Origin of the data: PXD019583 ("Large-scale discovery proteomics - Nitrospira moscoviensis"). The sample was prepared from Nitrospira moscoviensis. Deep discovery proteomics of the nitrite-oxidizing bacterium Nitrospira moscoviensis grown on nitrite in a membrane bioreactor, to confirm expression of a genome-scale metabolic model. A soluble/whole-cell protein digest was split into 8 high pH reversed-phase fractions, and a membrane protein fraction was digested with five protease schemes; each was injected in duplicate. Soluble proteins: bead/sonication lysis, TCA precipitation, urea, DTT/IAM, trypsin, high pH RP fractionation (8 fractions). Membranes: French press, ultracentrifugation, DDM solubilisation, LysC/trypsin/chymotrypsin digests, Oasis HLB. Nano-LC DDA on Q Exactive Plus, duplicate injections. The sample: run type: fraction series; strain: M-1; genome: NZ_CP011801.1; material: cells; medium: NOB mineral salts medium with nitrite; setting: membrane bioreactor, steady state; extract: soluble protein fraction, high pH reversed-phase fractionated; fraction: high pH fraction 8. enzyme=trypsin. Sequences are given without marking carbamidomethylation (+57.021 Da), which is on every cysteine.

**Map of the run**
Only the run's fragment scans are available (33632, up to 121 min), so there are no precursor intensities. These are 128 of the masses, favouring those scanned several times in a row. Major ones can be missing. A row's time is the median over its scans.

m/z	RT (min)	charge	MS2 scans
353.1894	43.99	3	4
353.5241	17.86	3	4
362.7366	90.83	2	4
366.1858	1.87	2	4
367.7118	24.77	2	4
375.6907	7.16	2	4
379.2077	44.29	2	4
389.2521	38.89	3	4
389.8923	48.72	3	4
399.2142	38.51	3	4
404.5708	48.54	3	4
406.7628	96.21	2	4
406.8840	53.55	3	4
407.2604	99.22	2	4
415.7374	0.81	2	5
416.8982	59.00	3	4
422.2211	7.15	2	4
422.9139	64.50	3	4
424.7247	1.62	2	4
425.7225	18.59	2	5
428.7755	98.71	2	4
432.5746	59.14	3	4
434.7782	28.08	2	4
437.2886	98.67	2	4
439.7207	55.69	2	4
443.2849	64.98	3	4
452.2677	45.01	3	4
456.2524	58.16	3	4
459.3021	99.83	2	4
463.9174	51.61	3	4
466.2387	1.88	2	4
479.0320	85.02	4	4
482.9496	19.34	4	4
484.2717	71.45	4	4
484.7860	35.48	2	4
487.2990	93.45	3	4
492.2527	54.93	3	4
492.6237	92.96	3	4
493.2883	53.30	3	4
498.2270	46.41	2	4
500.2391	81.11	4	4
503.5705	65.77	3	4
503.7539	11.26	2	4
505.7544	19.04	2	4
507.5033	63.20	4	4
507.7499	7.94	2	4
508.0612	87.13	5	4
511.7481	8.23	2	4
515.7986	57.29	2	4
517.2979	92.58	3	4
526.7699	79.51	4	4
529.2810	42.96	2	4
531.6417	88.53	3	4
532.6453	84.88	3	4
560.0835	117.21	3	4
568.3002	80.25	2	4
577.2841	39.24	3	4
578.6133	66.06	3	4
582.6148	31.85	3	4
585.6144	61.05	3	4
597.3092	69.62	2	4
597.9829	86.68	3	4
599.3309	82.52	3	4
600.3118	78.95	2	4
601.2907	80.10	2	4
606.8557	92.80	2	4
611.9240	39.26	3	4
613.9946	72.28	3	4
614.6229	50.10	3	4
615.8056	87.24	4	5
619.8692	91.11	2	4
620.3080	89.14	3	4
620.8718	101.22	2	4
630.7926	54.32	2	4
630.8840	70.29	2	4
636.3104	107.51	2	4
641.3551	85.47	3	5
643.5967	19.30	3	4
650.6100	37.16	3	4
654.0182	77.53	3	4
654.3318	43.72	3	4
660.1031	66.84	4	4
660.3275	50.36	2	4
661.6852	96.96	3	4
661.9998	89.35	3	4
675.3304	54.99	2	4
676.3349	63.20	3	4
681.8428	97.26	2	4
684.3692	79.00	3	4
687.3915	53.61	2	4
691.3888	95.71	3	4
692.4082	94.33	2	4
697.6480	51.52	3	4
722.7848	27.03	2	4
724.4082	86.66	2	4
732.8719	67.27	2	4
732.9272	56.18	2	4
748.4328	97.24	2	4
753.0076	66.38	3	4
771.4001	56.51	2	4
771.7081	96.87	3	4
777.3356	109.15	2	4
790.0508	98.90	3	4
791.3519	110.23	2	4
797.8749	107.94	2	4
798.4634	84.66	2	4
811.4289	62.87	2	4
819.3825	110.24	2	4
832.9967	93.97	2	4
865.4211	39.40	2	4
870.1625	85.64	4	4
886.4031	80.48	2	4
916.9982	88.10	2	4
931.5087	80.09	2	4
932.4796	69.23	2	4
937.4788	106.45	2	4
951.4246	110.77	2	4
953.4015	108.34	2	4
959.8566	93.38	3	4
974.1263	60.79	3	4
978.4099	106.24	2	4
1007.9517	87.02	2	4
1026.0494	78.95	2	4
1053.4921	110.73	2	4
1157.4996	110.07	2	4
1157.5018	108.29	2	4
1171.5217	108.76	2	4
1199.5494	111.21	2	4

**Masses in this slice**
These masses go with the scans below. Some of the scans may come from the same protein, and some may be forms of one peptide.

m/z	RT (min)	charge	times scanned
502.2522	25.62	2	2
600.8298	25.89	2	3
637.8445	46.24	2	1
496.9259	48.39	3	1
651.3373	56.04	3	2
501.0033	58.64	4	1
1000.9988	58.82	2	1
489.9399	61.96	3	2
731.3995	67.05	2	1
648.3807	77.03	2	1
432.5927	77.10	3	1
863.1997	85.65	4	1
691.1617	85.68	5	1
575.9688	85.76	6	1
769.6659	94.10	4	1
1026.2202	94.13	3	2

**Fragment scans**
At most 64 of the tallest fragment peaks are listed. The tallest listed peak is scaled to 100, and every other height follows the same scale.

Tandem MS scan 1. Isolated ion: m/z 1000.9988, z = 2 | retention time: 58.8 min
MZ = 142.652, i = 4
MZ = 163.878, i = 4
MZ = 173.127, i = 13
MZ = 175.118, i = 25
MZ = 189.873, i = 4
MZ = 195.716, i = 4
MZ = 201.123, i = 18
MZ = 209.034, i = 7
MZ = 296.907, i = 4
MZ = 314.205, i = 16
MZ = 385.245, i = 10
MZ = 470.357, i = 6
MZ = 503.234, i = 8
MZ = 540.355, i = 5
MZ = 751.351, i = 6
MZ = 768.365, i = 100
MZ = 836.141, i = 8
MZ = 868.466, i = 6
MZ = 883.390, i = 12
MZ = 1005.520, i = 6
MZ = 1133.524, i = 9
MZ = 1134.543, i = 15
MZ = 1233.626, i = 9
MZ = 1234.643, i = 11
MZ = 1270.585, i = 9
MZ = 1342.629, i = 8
Annotated peaks:
- y1 +R, 175.118
- y6, 768.365
- y7 +D, 883.390
- y9 +HI, 1133.524
- y10 +H, 1270.585
- b2 +TV, 201.123
- b3 +I, 314.205
- b4 +A, 385.245
- b8, 868.466
- b9 +H, 1005.520
- b11 +ID, 1233.626
- a2, 173.127
- internal-HHID, 503.234
Best hit: TVIAFQAHHIDPAFYDR - 0.99

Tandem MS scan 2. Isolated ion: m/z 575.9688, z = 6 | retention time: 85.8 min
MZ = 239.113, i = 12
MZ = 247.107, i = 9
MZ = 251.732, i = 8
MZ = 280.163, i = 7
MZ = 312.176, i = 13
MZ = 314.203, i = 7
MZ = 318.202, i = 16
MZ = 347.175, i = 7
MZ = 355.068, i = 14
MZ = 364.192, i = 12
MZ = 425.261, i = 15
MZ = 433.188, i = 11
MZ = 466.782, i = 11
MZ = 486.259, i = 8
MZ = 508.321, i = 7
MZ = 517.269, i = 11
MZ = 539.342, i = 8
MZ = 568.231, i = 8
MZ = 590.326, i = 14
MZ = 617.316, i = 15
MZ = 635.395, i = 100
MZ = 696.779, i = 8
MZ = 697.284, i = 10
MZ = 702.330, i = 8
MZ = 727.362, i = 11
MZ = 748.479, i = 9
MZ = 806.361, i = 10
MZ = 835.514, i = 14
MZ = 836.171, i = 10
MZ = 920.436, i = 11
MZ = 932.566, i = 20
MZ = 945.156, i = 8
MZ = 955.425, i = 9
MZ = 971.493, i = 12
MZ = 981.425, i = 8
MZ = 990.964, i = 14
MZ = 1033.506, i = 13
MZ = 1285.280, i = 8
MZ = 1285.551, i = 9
Annotated peaks:
- y2 +HR, 312.176
- y3 +I, 425.261
- y5 +PL, 635.395
- y5^2+, 318.202
- y6 +L, 748.479
- y7 +S, 835.514
- y8 +P, 932.566
- y8^2+, 466.782
- b3 +TVI, 314.203
- b11^2+, 617.316
- b25^3+, 971.493
Best hit: TVIAFQAHHIDPAFYDRFYPQPSLPLIHR at M+1 - 0.90

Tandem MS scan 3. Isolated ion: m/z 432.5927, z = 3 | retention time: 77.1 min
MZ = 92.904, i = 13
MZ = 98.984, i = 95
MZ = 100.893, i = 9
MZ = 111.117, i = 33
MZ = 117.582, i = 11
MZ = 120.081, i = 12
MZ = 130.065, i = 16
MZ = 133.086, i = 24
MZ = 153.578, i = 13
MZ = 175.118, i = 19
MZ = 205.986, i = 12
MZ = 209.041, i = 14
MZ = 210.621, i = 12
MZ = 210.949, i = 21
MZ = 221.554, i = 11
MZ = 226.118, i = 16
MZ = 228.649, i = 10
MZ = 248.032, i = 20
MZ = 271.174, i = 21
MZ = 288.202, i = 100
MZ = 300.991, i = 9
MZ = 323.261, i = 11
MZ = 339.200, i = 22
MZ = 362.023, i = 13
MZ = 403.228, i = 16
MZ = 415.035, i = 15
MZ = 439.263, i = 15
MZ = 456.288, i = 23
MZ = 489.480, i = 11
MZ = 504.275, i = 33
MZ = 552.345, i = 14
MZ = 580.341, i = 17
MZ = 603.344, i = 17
Annotated peaks:
- y1 +R, 175.118
- y2 +L, 288.202
- y3 +D, 403.228
- y4 +T, 504.275
- y5 +V, 603.344
- b3 +IPQ, 339.200
- b6 +IAG, 580.341
- y2-NH3, 271.174
- a6, 552.345
Best hit: IPQIAGIVTDLR - 0.99

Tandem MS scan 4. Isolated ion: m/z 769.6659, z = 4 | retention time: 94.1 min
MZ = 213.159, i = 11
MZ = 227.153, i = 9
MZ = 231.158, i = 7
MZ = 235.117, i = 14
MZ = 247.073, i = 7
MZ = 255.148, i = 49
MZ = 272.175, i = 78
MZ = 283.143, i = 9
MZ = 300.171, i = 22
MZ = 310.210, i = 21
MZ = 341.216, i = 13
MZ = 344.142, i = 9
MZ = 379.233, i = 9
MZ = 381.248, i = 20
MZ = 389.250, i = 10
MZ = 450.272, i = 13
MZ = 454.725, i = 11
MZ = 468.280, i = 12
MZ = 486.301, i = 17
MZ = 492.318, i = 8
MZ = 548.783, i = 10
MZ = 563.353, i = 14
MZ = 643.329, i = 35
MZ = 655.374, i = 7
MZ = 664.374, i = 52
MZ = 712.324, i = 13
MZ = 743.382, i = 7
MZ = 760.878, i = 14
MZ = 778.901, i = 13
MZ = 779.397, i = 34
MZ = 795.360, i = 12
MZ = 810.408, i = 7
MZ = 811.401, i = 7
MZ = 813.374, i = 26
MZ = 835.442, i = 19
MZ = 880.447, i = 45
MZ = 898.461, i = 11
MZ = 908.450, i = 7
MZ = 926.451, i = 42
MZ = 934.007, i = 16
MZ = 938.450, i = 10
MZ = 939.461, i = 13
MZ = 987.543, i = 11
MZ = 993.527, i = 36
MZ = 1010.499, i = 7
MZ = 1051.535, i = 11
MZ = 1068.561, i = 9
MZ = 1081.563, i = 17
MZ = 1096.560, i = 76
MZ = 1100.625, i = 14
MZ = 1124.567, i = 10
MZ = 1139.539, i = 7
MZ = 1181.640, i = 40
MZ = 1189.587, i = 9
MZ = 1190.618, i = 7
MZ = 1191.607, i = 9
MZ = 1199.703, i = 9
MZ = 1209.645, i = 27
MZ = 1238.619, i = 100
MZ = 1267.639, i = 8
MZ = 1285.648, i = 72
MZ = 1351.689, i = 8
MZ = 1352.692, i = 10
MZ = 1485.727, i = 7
Annotated peaks:
- y7, 810.408
- y8 +Q, 938.450
- y9 +L, 1051.535
- y11 +PH, 1285.648
- y11^2+, 643.329
- y13^2+ +SI, 743.382
- y14^2+ +A, 778.901
- y15^2+ +L, 835.442
- b6, 712.324
- b7 +T, 813.374
- b8 +L, 926.451
- b10 +LG, 1096.560
- b10^2+, 548.783
- b11 +L, 1209.645
- y11-H2O, 1267.639
- b5-H2O^2+, 283.143
- b7-H2O, 795.360
- b8-H2O, 908.450
- b8-H2O^2+, 454.725
- a8, 898.461
- a10, 1068.561
- a11, 1181.640
- internal-LPV, 310.210
- internal-LGLP, 381.248
- internal-PVLAS, 468.280
- y14^2+ M+1, 779.397
- y8 M+1, 939.461
Best hit: RPEEAETLLGLPVLASIPHLQTAYQAEK at M+1 - 0.90

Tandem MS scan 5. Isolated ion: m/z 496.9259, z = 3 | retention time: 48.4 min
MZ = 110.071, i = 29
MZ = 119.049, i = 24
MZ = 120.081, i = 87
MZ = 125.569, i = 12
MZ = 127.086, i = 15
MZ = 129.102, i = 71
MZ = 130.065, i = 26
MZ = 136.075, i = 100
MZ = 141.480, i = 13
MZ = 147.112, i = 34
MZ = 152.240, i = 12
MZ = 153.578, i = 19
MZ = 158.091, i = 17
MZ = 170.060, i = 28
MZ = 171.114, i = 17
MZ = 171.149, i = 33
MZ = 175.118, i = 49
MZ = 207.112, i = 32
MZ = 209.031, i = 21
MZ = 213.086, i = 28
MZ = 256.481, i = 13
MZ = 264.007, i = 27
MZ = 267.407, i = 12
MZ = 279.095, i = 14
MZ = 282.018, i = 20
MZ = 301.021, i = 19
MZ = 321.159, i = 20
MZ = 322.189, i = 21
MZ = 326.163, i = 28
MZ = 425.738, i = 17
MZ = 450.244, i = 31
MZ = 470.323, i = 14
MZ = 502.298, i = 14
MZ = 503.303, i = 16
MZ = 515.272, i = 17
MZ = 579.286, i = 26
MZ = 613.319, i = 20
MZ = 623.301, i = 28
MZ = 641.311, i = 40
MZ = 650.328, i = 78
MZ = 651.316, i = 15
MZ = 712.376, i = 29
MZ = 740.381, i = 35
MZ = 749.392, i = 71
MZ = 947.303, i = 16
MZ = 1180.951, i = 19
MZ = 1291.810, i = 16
Annotated peaks:
- y1 +R, 175.118
- y2 +F, 322.189
- y3 +Q, 450.244
- y4 +E, 579.286
- y5 +A, 650.328
- y6 +V, 749.392
- b5, 641.311
- b5^2+, 321.159
- b6 +V, 740.381
- y1-NH3, 158.091
- b2-NH3, 326.163
- b5-H2O, 623.301
- a5, 613.319
- imm. F, 120.081
Best hit: WRPNSVVAEQFR - 0.99

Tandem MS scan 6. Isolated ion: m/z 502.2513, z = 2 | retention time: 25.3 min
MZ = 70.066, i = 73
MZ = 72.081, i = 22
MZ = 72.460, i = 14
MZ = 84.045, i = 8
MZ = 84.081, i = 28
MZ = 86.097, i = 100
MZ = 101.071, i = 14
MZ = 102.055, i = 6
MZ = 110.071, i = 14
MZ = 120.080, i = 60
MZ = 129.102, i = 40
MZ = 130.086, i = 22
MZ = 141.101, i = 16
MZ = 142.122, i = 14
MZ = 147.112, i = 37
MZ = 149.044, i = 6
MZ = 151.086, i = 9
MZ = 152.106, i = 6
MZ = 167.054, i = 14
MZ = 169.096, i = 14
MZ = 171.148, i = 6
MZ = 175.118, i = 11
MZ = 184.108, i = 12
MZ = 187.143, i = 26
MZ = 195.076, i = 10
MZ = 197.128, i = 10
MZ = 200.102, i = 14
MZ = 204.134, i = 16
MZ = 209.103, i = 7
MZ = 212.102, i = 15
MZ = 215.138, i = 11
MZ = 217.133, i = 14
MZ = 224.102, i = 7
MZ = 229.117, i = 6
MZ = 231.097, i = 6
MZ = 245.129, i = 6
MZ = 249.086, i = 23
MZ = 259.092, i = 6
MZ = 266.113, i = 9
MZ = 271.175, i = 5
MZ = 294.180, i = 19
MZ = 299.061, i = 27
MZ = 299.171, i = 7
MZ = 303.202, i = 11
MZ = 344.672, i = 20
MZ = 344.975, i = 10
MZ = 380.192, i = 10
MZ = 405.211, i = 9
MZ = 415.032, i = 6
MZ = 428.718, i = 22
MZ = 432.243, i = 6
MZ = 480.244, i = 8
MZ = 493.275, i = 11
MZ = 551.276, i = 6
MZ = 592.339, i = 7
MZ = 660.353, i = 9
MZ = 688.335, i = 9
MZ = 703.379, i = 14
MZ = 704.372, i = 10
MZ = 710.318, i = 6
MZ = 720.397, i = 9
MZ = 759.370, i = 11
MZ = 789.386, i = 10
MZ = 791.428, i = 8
Annotated peaks:
- y1 +K, 147.112
- y2 +F, 294.180
- y4 +DA, 480.244
- y5 +A, 551.276
- y6 +H, 688.335
- y6^2+, 344.672
- y7 +A, 759.370
- y7^2+, 380.192
- y8^2+ +P, 428.718
- b2 +FP, 245.129
- b7, 710.318
- y1-H2O, 129.102
- y1-NH3, 130.086
- a2, 217.133
- imm. P, 70.066
- imm. K-NH3, 84.081
- imm. H, 110.071
- imm. F, 120.080
Best hit: FPAHADAFK - 0.99

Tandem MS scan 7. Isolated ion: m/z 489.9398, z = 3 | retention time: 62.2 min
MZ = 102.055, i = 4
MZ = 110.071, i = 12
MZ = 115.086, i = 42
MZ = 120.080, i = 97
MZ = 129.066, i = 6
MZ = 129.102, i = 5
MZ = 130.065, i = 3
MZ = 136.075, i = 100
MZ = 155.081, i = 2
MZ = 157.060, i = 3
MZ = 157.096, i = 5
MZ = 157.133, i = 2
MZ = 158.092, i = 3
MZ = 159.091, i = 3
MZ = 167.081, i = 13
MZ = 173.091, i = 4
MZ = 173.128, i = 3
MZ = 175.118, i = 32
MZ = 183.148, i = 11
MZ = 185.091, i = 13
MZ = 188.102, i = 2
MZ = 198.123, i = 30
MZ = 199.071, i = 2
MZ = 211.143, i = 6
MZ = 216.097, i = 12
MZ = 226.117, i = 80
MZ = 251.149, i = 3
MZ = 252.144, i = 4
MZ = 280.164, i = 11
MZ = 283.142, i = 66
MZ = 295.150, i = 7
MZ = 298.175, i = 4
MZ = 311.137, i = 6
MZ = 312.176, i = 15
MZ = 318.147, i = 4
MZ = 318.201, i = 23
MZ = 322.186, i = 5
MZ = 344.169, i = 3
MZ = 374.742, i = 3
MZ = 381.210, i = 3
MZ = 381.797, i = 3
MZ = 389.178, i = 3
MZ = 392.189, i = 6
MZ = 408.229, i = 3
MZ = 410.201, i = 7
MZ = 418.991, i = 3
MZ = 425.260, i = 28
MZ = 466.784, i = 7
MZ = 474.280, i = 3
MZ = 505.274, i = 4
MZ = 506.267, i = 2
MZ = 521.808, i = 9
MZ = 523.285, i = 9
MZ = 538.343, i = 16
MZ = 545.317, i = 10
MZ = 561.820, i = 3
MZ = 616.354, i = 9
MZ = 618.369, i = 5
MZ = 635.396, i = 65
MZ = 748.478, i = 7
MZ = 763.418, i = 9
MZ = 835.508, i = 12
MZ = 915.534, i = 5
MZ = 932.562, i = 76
Annotated peaks:
- y1 +R, 175.118
- y2 +H, 312.176
- y3 +I, 425.260
- y4 +L, 538.343
- y5 +P, 635.396
- y5^2+, 318.201
- y6 +L, 748.478
- y6^2+, 374.742
- y7 +S, 835.508
- y8 +P, 932.562
- y8^2+, 466.784
- b2 +FY, 311.137
- y1-NH3, 158.092
- y2-NH3, 295.150
- y3-NH3, 408.229
- y5-NH3, 618.369
- y8-NH3, 915.534
- y9-H2O^2+, 521.808
- a2, 283.142
- internal-PS-CO, 157.096
- internal-PS-H2O, 167.081
- internal-LP-CO, 183.148
- internal-PS, 185.091
- internal-PQ-CO, 198.123
- internal-LP, 211.143
- internal-PQ, 226.117
- internal-IH, 251.149
- internal-PSL-H2O, 280.164
- internal-PSL, 298.175
- internal-YPQ, 389.178
- internal-PQPS, 410.201
- internal-PQPSL, 523.285
- imm. H, 110.071
- imm. F, 120.080
- imm. Y, 136.075
Best hit: FYPQPSLPLIHR - 0.99

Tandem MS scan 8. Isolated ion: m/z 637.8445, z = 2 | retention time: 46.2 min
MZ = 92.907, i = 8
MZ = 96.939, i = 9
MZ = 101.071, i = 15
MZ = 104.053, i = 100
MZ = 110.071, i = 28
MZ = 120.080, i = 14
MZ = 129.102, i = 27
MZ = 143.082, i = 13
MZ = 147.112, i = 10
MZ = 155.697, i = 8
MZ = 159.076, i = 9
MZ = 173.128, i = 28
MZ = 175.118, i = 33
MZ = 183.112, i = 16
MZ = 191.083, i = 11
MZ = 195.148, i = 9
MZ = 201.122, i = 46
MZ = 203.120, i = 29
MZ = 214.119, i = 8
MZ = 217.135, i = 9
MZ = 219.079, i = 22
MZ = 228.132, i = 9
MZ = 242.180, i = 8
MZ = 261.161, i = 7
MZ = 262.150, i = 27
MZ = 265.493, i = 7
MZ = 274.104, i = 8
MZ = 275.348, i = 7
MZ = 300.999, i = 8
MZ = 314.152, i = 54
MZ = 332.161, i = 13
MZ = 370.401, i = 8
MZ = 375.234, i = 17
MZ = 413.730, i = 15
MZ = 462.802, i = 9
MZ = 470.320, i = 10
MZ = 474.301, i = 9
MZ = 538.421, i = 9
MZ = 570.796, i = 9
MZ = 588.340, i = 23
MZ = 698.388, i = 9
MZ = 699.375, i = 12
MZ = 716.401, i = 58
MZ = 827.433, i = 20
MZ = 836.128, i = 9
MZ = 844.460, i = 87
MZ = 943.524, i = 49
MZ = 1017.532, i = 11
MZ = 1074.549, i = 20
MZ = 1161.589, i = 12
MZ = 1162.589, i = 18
Annotated peaks:
- y1 +R, 175.118
- y2 +S, 262.150
- y3 +L, 375.234
- y4 +V, 474.301
- y5 +N, 588.340
- y6 +Q, 716.401
- y7 +Q, 844.460
- y8 +V, 943.524
- y10 +SM, 1161.589
- b2 +IS, 201.122
- b3 +M, 332.161
- y6-H2O, 698.388
- y6-NH3, 699.375
- y7-NH3, 827.433
- y7-H2O^2+, 413.730
- b2-H2O, 183.112
- b3-H2O, 314.152
- a2, 173.128
- internal-SM-CO, 191.083
- internal-NV, 214.119
- internal-SM, 219.079
- internal-VQ, 228.132
- imm. Q, 101.071
- imm. M, 104.053
- y10 M+1, 1162.589
Best hit: ISMVQQNVLSR - 0.99

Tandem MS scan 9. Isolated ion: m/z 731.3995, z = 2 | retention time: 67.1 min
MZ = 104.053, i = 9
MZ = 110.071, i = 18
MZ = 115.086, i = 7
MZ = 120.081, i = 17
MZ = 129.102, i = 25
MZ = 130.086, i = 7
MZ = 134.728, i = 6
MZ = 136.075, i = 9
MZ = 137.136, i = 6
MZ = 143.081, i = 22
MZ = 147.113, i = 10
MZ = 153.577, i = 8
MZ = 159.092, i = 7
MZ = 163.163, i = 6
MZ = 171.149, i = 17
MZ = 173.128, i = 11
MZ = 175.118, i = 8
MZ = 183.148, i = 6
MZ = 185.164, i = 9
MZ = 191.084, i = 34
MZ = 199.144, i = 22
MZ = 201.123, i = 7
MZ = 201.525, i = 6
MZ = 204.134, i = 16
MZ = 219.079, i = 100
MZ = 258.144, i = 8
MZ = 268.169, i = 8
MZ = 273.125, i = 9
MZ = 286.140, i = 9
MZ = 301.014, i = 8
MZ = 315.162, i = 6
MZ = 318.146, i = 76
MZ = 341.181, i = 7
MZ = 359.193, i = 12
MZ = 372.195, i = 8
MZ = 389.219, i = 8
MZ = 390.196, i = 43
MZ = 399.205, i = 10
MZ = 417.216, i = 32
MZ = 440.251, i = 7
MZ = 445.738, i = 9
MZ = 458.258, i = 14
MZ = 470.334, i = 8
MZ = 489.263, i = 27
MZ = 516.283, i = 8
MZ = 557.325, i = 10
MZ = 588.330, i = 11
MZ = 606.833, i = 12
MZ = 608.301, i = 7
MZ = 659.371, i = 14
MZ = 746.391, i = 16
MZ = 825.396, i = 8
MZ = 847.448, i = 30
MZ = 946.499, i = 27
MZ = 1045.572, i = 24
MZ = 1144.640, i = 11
Annotated peaks:
- y1 +K, 147.113
- y2 +G, 204.134
- y4 +GE, 390.196
- y5 +V, 489.263
- y6 +V, 588.330
- y7 +A, 659.371
- y8 +S, 746.391
- y9 +T, 847.448
- y10 +V, 946.499
- y11 +V, 1045.572
- y12 +V, 1144.640
- b2 +SM, 219.079
- b3 +V, 318.146
- b4 +V, 417.216
- b5 +V, 516.283
- y1-H2O, 129.102
- y1-NH3, 130.086
- y3-H2O, 315.162
- y4-H2O, 372.195
- b4-H2O, 399.205
- a2, 191.084
- a4, 389.219
- internal-VV-CO, 171.149
- internal-VT-CO, 173.128
- internal-VV, 199.144
- internal-VT, 201.123
- internal-SAV, 258.144
- internal-VGE, 286.140
- internal-VTSA, 359.193
- imm. M, 104.053
Best hit: SMVVVVTSAVVGEGK - 0.99

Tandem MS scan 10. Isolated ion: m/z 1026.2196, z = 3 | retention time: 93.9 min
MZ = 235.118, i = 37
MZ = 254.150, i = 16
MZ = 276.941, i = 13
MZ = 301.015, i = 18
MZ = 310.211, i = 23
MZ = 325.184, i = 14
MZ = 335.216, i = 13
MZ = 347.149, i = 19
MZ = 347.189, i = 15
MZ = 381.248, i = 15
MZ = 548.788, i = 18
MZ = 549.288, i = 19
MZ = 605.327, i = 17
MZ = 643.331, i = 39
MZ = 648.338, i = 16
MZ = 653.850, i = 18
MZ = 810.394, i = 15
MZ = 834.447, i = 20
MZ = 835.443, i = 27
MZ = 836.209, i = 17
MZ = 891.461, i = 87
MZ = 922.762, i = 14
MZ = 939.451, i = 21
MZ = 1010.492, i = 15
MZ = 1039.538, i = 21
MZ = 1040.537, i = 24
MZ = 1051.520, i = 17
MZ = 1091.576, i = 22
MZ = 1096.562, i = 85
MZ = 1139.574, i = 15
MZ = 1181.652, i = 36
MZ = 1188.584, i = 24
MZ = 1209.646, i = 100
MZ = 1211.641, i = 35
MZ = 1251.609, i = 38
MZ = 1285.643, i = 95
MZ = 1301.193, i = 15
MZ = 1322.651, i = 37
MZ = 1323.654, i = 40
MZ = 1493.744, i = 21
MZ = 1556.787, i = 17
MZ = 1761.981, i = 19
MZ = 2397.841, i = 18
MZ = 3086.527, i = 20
Annotated peaks:
- y3 +AEK, 347.189
- y7, 810.394
- y9 +LQ, 1051.520
- y10 +H, 1188.584
- y11 +P, 1285.643
- y11^2+, 643.331
- y14 +ASI, 1556.787
- y15^2+ +L, 835.443
- b9, 1039.538
- b10 +G, 1096.562
- b10^2+, 548.788
- b11 +L, 1209.646
- b11^2+, 605.327
- b12^2+ +P, 653.850
- a11, 1181.652
- internal-PH, 235.118
- internal-LPV, 310.211
- internal-LGLP, 381.248
- internal-PHLQTA, 648.338
- b10^2+ M+1, 549.288
- b9 M+1, 1040.537
Best hit: RPEEAETLLGLPVLASIPHLQTAYQAEK at M+2 - 0.90

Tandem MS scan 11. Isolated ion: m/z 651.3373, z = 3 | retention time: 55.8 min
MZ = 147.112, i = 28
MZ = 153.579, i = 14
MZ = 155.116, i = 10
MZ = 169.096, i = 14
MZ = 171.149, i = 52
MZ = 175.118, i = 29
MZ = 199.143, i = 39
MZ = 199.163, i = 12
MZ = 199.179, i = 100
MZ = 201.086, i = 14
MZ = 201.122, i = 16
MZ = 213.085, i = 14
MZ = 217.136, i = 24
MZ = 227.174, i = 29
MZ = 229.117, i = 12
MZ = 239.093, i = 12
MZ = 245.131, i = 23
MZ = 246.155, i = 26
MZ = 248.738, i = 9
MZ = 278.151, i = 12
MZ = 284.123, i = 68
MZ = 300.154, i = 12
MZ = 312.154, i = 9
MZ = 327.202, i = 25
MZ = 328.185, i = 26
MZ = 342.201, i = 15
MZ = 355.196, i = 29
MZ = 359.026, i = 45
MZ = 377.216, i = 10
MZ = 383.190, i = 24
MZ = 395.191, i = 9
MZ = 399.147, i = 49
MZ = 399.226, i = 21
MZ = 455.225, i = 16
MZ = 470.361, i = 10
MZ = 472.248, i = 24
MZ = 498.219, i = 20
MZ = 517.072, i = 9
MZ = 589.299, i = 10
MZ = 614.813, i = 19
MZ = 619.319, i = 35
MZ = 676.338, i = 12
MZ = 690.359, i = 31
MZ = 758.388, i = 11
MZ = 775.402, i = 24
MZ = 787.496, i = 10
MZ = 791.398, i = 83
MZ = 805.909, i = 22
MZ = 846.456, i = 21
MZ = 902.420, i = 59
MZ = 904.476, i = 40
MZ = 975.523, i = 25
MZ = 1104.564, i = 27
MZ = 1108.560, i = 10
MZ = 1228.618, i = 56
Annotated peaks:
- y1 +K, 147.112
- y2 +M, 278.151
- y3 +V, 377.216
- y5 +PD, 589.299
- y6 +S, 676.338
- y8 +PE, 902.420
- y11 +PTK, 1228.618
- y11^2+, 614.813
- y15^2+, 805.909
- b2 +IL, 227.174
- b3 +D, 342.201
- b9-H2O, 904.476
- a2, 199.179
- internal-DPA, 284.123
- internal-DVP, 312.154
- internal-PTK, 327.202
- internal-KPE, 355.196
- internal-PADV, 383.190
- internal-DPAD, 399.147
Best hit: ILDPADVPTKPESPDVMK - 0.99
Probably co-isolated: VVEAITAFPEAR [z=2] - y1 175.118, b2 199.143, y2 246.155, b3 328.185, y4 472.248, y5 619.319, y7 791.398, y9 975.523, y10 1104.564

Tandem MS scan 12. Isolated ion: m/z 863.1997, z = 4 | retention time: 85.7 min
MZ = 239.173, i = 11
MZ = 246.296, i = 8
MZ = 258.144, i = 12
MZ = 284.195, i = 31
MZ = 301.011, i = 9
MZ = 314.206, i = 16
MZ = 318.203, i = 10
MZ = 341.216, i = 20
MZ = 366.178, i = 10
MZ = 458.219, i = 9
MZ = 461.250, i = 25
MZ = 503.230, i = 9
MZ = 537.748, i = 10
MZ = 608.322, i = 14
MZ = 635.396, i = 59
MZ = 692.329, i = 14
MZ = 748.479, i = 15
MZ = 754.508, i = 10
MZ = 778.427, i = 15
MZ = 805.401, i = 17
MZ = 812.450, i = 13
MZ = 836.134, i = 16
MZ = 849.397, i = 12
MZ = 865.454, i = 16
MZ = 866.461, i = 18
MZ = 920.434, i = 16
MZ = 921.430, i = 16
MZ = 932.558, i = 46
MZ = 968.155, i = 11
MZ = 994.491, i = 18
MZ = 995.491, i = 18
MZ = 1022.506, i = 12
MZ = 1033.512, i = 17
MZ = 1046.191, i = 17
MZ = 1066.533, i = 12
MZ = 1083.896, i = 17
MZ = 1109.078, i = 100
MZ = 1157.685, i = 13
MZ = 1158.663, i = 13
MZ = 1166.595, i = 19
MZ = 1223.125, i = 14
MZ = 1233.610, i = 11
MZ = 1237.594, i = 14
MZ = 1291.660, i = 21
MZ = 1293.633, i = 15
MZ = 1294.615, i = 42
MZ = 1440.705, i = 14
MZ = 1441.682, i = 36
Relative to scan 7, the neutral mass is about 1981.97 Da heavier. The peaks in common include scan 7's y5, y5^2+, y6 and y8.
Annotated peaks:
- y5, 635.396
- y5^2+, 318.203
- y6 +L, 748.479
- y8 +PS, 932.558
- y10 +PQ, 1157.685
- y13^2+ +RFY, 812.450
- y18^2+, 1109.078
- y19^2+ +D, 1166.595
- y20^2+ +I, 1223.125
- y21^2+ +H, 1291.660
- y25^3+, 1022.506
- y26^3+ +A, 1046.191
- y27^3+ +I, 1083.896
- b3 +TVI, 314.206
- b11, 1233.610
- b11-H2O^2+, 608.322
- internal-VIA, 284.195
- internal-HID, 366.178
- internal-HHID, 503.230
Best hit: TVIAFQAHHIDPAFYDRFYPQPSLPLIHR - 0.90

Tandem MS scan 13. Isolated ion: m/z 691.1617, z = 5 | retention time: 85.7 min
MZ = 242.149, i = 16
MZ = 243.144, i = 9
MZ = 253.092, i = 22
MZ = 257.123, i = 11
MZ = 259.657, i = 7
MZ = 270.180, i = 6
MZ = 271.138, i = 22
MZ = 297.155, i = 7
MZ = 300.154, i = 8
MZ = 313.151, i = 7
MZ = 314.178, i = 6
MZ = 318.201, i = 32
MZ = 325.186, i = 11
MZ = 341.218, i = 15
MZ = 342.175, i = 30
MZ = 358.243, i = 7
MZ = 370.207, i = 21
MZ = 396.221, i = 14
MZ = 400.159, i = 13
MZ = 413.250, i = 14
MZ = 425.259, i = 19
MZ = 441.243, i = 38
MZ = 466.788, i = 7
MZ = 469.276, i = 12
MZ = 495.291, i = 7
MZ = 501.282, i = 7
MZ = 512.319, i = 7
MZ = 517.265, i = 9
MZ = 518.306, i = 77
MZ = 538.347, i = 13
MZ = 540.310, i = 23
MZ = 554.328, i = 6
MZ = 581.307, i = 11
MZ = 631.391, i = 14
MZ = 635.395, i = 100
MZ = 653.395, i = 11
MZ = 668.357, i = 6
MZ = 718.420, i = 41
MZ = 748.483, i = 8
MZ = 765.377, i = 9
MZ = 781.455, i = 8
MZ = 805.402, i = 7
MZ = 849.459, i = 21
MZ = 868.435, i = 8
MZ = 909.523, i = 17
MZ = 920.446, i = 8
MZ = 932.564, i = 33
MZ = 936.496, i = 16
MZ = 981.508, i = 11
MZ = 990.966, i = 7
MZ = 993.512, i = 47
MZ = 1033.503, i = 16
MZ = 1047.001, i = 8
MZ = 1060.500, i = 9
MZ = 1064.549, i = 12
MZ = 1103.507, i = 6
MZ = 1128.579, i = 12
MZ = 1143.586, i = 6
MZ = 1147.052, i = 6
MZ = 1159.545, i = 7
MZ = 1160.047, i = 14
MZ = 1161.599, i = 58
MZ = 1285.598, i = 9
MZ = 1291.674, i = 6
Annotated peaks:
- y3 +IHR, 425.259
- y4 +L, 538.347
- y5 +P, 635.395
- y5^2+, 318.201
- y6 +L, 748.483
- y8 +PS, 932.564
- y8^2+, 466.788
- y21^2+, 1291.674
- b19^2+, 1147.052
- internal-QPS, 313.151
Best hit: TVIAFQAHHIDPAFYDRFYPQPSLPLIHR at M+2 - 0.90

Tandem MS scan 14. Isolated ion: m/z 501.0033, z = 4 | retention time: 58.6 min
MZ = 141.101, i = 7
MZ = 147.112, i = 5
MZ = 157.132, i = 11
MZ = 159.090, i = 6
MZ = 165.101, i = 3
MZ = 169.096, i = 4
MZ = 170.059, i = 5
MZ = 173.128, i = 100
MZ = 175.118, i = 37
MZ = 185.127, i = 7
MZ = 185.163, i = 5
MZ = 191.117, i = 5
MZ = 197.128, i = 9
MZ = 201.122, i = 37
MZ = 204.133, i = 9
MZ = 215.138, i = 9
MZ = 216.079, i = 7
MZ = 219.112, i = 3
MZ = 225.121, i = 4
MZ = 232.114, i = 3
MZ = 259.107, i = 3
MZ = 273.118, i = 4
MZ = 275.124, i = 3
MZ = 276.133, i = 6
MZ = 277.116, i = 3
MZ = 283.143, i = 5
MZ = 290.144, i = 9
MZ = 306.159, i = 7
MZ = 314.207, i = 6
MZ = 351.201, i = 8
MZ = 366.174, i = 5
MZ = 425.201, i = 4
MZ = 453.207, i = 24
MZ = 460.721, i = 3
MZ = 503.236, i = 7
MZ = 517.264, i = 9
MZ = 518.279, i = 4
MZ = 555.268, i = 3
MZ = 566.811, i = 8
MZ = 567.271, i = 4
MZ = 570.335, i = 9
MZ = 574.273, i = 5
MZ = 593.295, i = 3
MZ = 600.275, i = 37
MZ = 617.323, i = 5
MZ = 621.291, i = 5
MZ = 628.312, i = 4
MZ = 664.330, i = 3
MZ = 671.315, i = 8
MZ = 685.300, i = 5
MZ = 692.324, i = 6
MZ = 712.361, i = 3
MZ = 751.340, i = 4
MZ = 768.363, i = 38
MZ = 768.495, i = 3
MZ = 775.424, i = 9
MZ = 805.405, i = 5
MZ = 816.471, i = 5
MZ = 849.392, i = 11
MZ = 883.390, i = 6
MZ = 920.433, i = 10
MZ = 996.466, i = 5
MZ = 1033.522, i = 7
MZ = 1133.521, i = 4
Same neutral mass as scan 1, at another charge and at about the same time. Recurring here: that scan's b2, b3, y1, y6 and y7.
Annotated peaks:
- y1 +R, 175.118
- y2 +D, 290.144
- y3 +Y, 453.207
- y4 +F, 600.275
- y5 +A, 671.315
- y6 +P, 768.363
- y7 +D, 883.390
- y8 +I, 996.466
- y9^2+ +H, 567.271
- b2 +TV, 201.122
- b3 +I, 314.207
- b11^2+, 617.323
- y2-NH3, 273.118
- y6-NH3, 751.340
- a2, 173.128
- internal-PA-CO, 141.101
- internal-IA-CO, 157.132
- internal-PA, 169.096
- internal-IA, 185.127
- internal-AF-CO, 191.117
- internal-AF, 219.112
- internal-HH, 275.124
- internal-FQ, 276.133
- internal-HID, 366.174
- internal-HHID, 503.236
Best hit: TVIAFQAHHIDPAFYDR - 0.99

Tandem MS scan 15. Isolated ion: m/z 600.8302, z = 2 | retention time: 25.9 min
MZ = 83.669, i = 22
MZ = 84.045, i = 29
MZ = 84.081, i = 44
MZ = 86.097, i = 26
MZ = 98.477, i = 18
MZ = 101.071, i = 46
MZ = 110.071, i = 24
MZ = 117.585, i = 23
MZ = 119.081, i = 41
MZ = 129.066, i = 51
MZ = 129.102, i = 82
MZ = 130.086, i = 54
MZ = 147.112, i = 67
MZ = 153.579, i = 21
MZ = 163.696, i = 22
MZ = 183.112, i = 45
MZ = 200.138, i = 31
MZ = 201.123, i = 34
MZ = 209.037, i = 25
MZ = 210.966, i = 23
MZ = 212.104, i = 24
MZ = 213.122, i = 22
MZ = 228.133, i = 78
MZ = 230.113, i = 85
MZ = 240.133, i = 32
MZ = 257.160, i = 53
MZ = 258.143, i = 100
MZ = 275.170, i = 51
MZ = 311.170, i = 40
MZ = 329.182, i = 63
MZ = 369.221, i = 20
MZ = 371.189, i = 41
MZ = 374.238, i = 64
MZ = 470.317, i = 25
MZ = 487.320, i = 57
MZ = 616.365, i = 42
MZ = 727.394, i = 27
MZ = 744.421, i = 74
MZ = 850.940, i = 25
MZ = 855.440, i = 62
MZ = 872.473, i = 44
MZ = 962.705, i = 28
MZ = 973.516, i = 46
Annotated peaks:
- y1 +K, 147.112
- y2 +Q, 275.170
- y3 +V, 374.238
- y4 +L, 487.320
- y5 +E, 616.365
- y6 +Q, 744.421
- y7 +Q, 872.473
- y8 +T, 973.516
- b2 +AG, 129.066
- b3 +V, 228.133
- b4 +T, 329.182
- y1-H2O, 129.102
- y1-NH3, 130.086
- y2-H2O, 257.160
- y2-NH3, 258.143
- y6-NH3, 727.394
- y7-NH3, 855.440
- b4-H2O, 311.170
- a2, 101.071
- a3, 200.138
- internal-VT-H2O, 183.112
- internal-VT, 201.123
- internal-TQ-H2O, 212.104
- internal-TQ, 230.113
- internal-QEL, 371.189
- imm. E-H2O, 84.045
- imm. K-NH3, 84.081
- imm. L/I, 86.097
Best hit: AGVTQQELVQK - 0.99

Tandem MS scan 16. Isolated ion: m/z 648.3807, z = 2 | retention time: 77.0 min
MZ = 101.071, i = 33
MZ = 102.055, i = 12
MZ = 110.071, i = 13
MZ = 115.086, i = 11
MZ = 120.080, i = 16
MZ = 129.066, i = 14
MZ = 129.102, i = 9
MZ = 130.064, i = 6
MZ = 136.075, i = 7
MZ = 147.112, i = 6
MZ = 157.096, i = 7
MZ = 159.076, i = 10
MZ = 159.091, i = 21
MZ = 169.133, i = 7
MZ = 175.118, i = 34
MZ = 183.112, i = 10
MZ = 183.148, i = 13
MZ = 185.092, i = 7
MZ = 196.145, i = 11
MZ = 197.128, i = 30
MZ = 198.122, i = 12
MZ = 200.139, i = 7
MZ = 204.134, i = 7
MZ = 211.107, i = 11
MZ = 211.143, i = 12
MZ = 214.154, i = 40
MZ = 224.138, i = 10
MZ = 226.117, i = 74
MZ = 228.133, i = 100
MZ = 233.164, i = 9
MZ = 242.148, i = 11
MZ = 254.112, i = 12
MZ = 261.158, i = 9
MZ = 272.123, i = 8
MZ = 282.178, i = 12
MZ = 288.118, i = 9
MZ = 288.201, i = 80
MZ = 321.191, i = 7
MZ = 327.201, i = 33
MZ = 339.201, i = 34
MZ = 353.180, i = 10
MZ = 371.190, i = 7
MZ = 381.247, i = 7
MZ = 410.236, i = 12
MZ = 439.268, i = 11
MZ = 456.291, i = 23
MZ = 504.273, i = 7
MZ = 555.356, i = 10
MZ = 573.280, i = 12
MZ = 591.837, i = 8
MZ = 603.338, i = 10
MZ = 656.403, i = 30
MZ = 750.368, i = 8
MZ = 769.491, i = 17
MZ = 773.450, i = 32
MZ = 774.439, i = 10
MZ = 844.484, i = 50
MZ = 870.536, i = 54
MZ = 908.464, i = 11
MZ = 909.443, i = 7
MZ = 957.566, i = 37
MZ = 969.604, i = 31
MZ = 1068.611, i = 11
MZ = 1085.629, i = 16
Same neutral mass as scan 3, in a different charge state and at about the same time. Shared peaks include scan 3's b3, y1, y2, y4 and y5.
Annotated peaks:
- y1 +R, 175.118
- y2 +L, 288.201
- y4 +TD, 504.273
- y5 +V, 603.338
- y7 +GI, 773.450
- y8 +A, 844.484
- y9 +I, 957.566
- y10 +Q, 1085.629
- y11^2+ +P, 591.837
- b2 +IP, 211.143
- b3 +Q, 339.201
- b3-H2O, 321.191
- a2, 183.148
- internal-IAG, 242.148
- internal-PQIA, 410.236
- imm. Q, 101.071
Best hit: IPQIAGIVTDLR - 0.90
Probably co-isolated: LNVVTLTVPALR [z=2] - b2 228.133, b3 327.201, y4 456.291, y5 555.356, y6 656.403, y7 769.491, y8 870.536, y9 969.604

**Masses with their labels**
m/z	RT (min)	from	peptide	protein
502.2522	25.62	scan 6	FPAHADAFK	Uncharacterized protein (A0A0K2G7Q4)
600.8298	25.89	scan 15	AGVTQQELVQK	non-specific protein-tyrosine kinase (A0A0K2GFR4)
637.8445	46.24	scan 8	ISMVQQNVLSR	non-specific protein-tyrosine kinase (A0A0K2GFR4)
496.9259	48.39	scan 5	WRPNSVVAEQFR	non-specific protein-tyrosine kinase (A0A0K2GFR4)
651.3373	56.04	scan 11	ILDPADVPTKPESPDVMK	non-specific protein-tyrosine kinase (A0A0K2GFR4)
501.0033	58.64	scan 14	TVIAFQAHHIDPAFYDR	Uncharacterized protein (A0A0K2G7Q4)
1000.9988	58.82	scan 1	TVIAFQAHHIDPAFYDR	Uncharacterized protein (A0A0K2G7Q4)
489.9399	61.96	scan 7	FYPQPSLPLIHR	Uncharacterized protein (A0A0K2G7Q4)
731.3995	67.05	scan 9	SMVVVVTSAVVGEGK	non-specific protein-tyrosine kinase (A0A0K2GFR4)
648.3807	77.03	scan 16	IPQIAGIVTDLR	non-specific protein-tyrosine kinase (A0A0K2GFR4)
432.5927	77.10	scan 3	IPQIAGIVTDLR	non-specific protein-tyrosine kinase (A0A0K2GFR4)
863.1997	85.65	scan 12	TVIAFQAHHIDPAFYDRFYPQPSLPLIHR	Uncharacterized protein (A0A0K2G7Q4)
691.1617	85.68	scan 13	TVIAFQAHHIDPAFYDRFYPQPSLPLIHR at M+2	Uncharacterized protein (A0A0K2G7Q4)
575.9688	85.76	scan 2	TVIAFQAHHIDPAFYDRFYPQPSLPLIHR at M+1	Uncharacterized protein (A0A0K2G7Q4)
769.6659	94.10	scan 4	RPEEAETLLGLPVLASIPHLQTAYQAEK at M+1	non-specific protein-tyrosine kinase (A0A0K2GFR4)
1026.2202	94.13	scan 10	RPEEAETLLGLPVLASIPHLQTAYQAEK at M+2	non-specific protein-tyrosine kinase (A0A0K2GFR4)

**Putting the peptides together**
- Scans 1, 2, 6, 7, 12, 13 and 14: 4 peptides of Uncharacterized protein (NITMOv2_0519, A0A0K2G7Q4). These scans cover residues 377-414 of its 438 residues.
- Scans 3, 4, 5, 8, 9, 10, 11, 15 and 16: 7 peptides of non-specific protein-tyrosine kinase (NITMOv2_3413, A0A0K2GFR4). These scans cover residues 74-84, 447-464, 493-520, 584-595, 610-624, 707-718 and 753-763 of its 802 residues.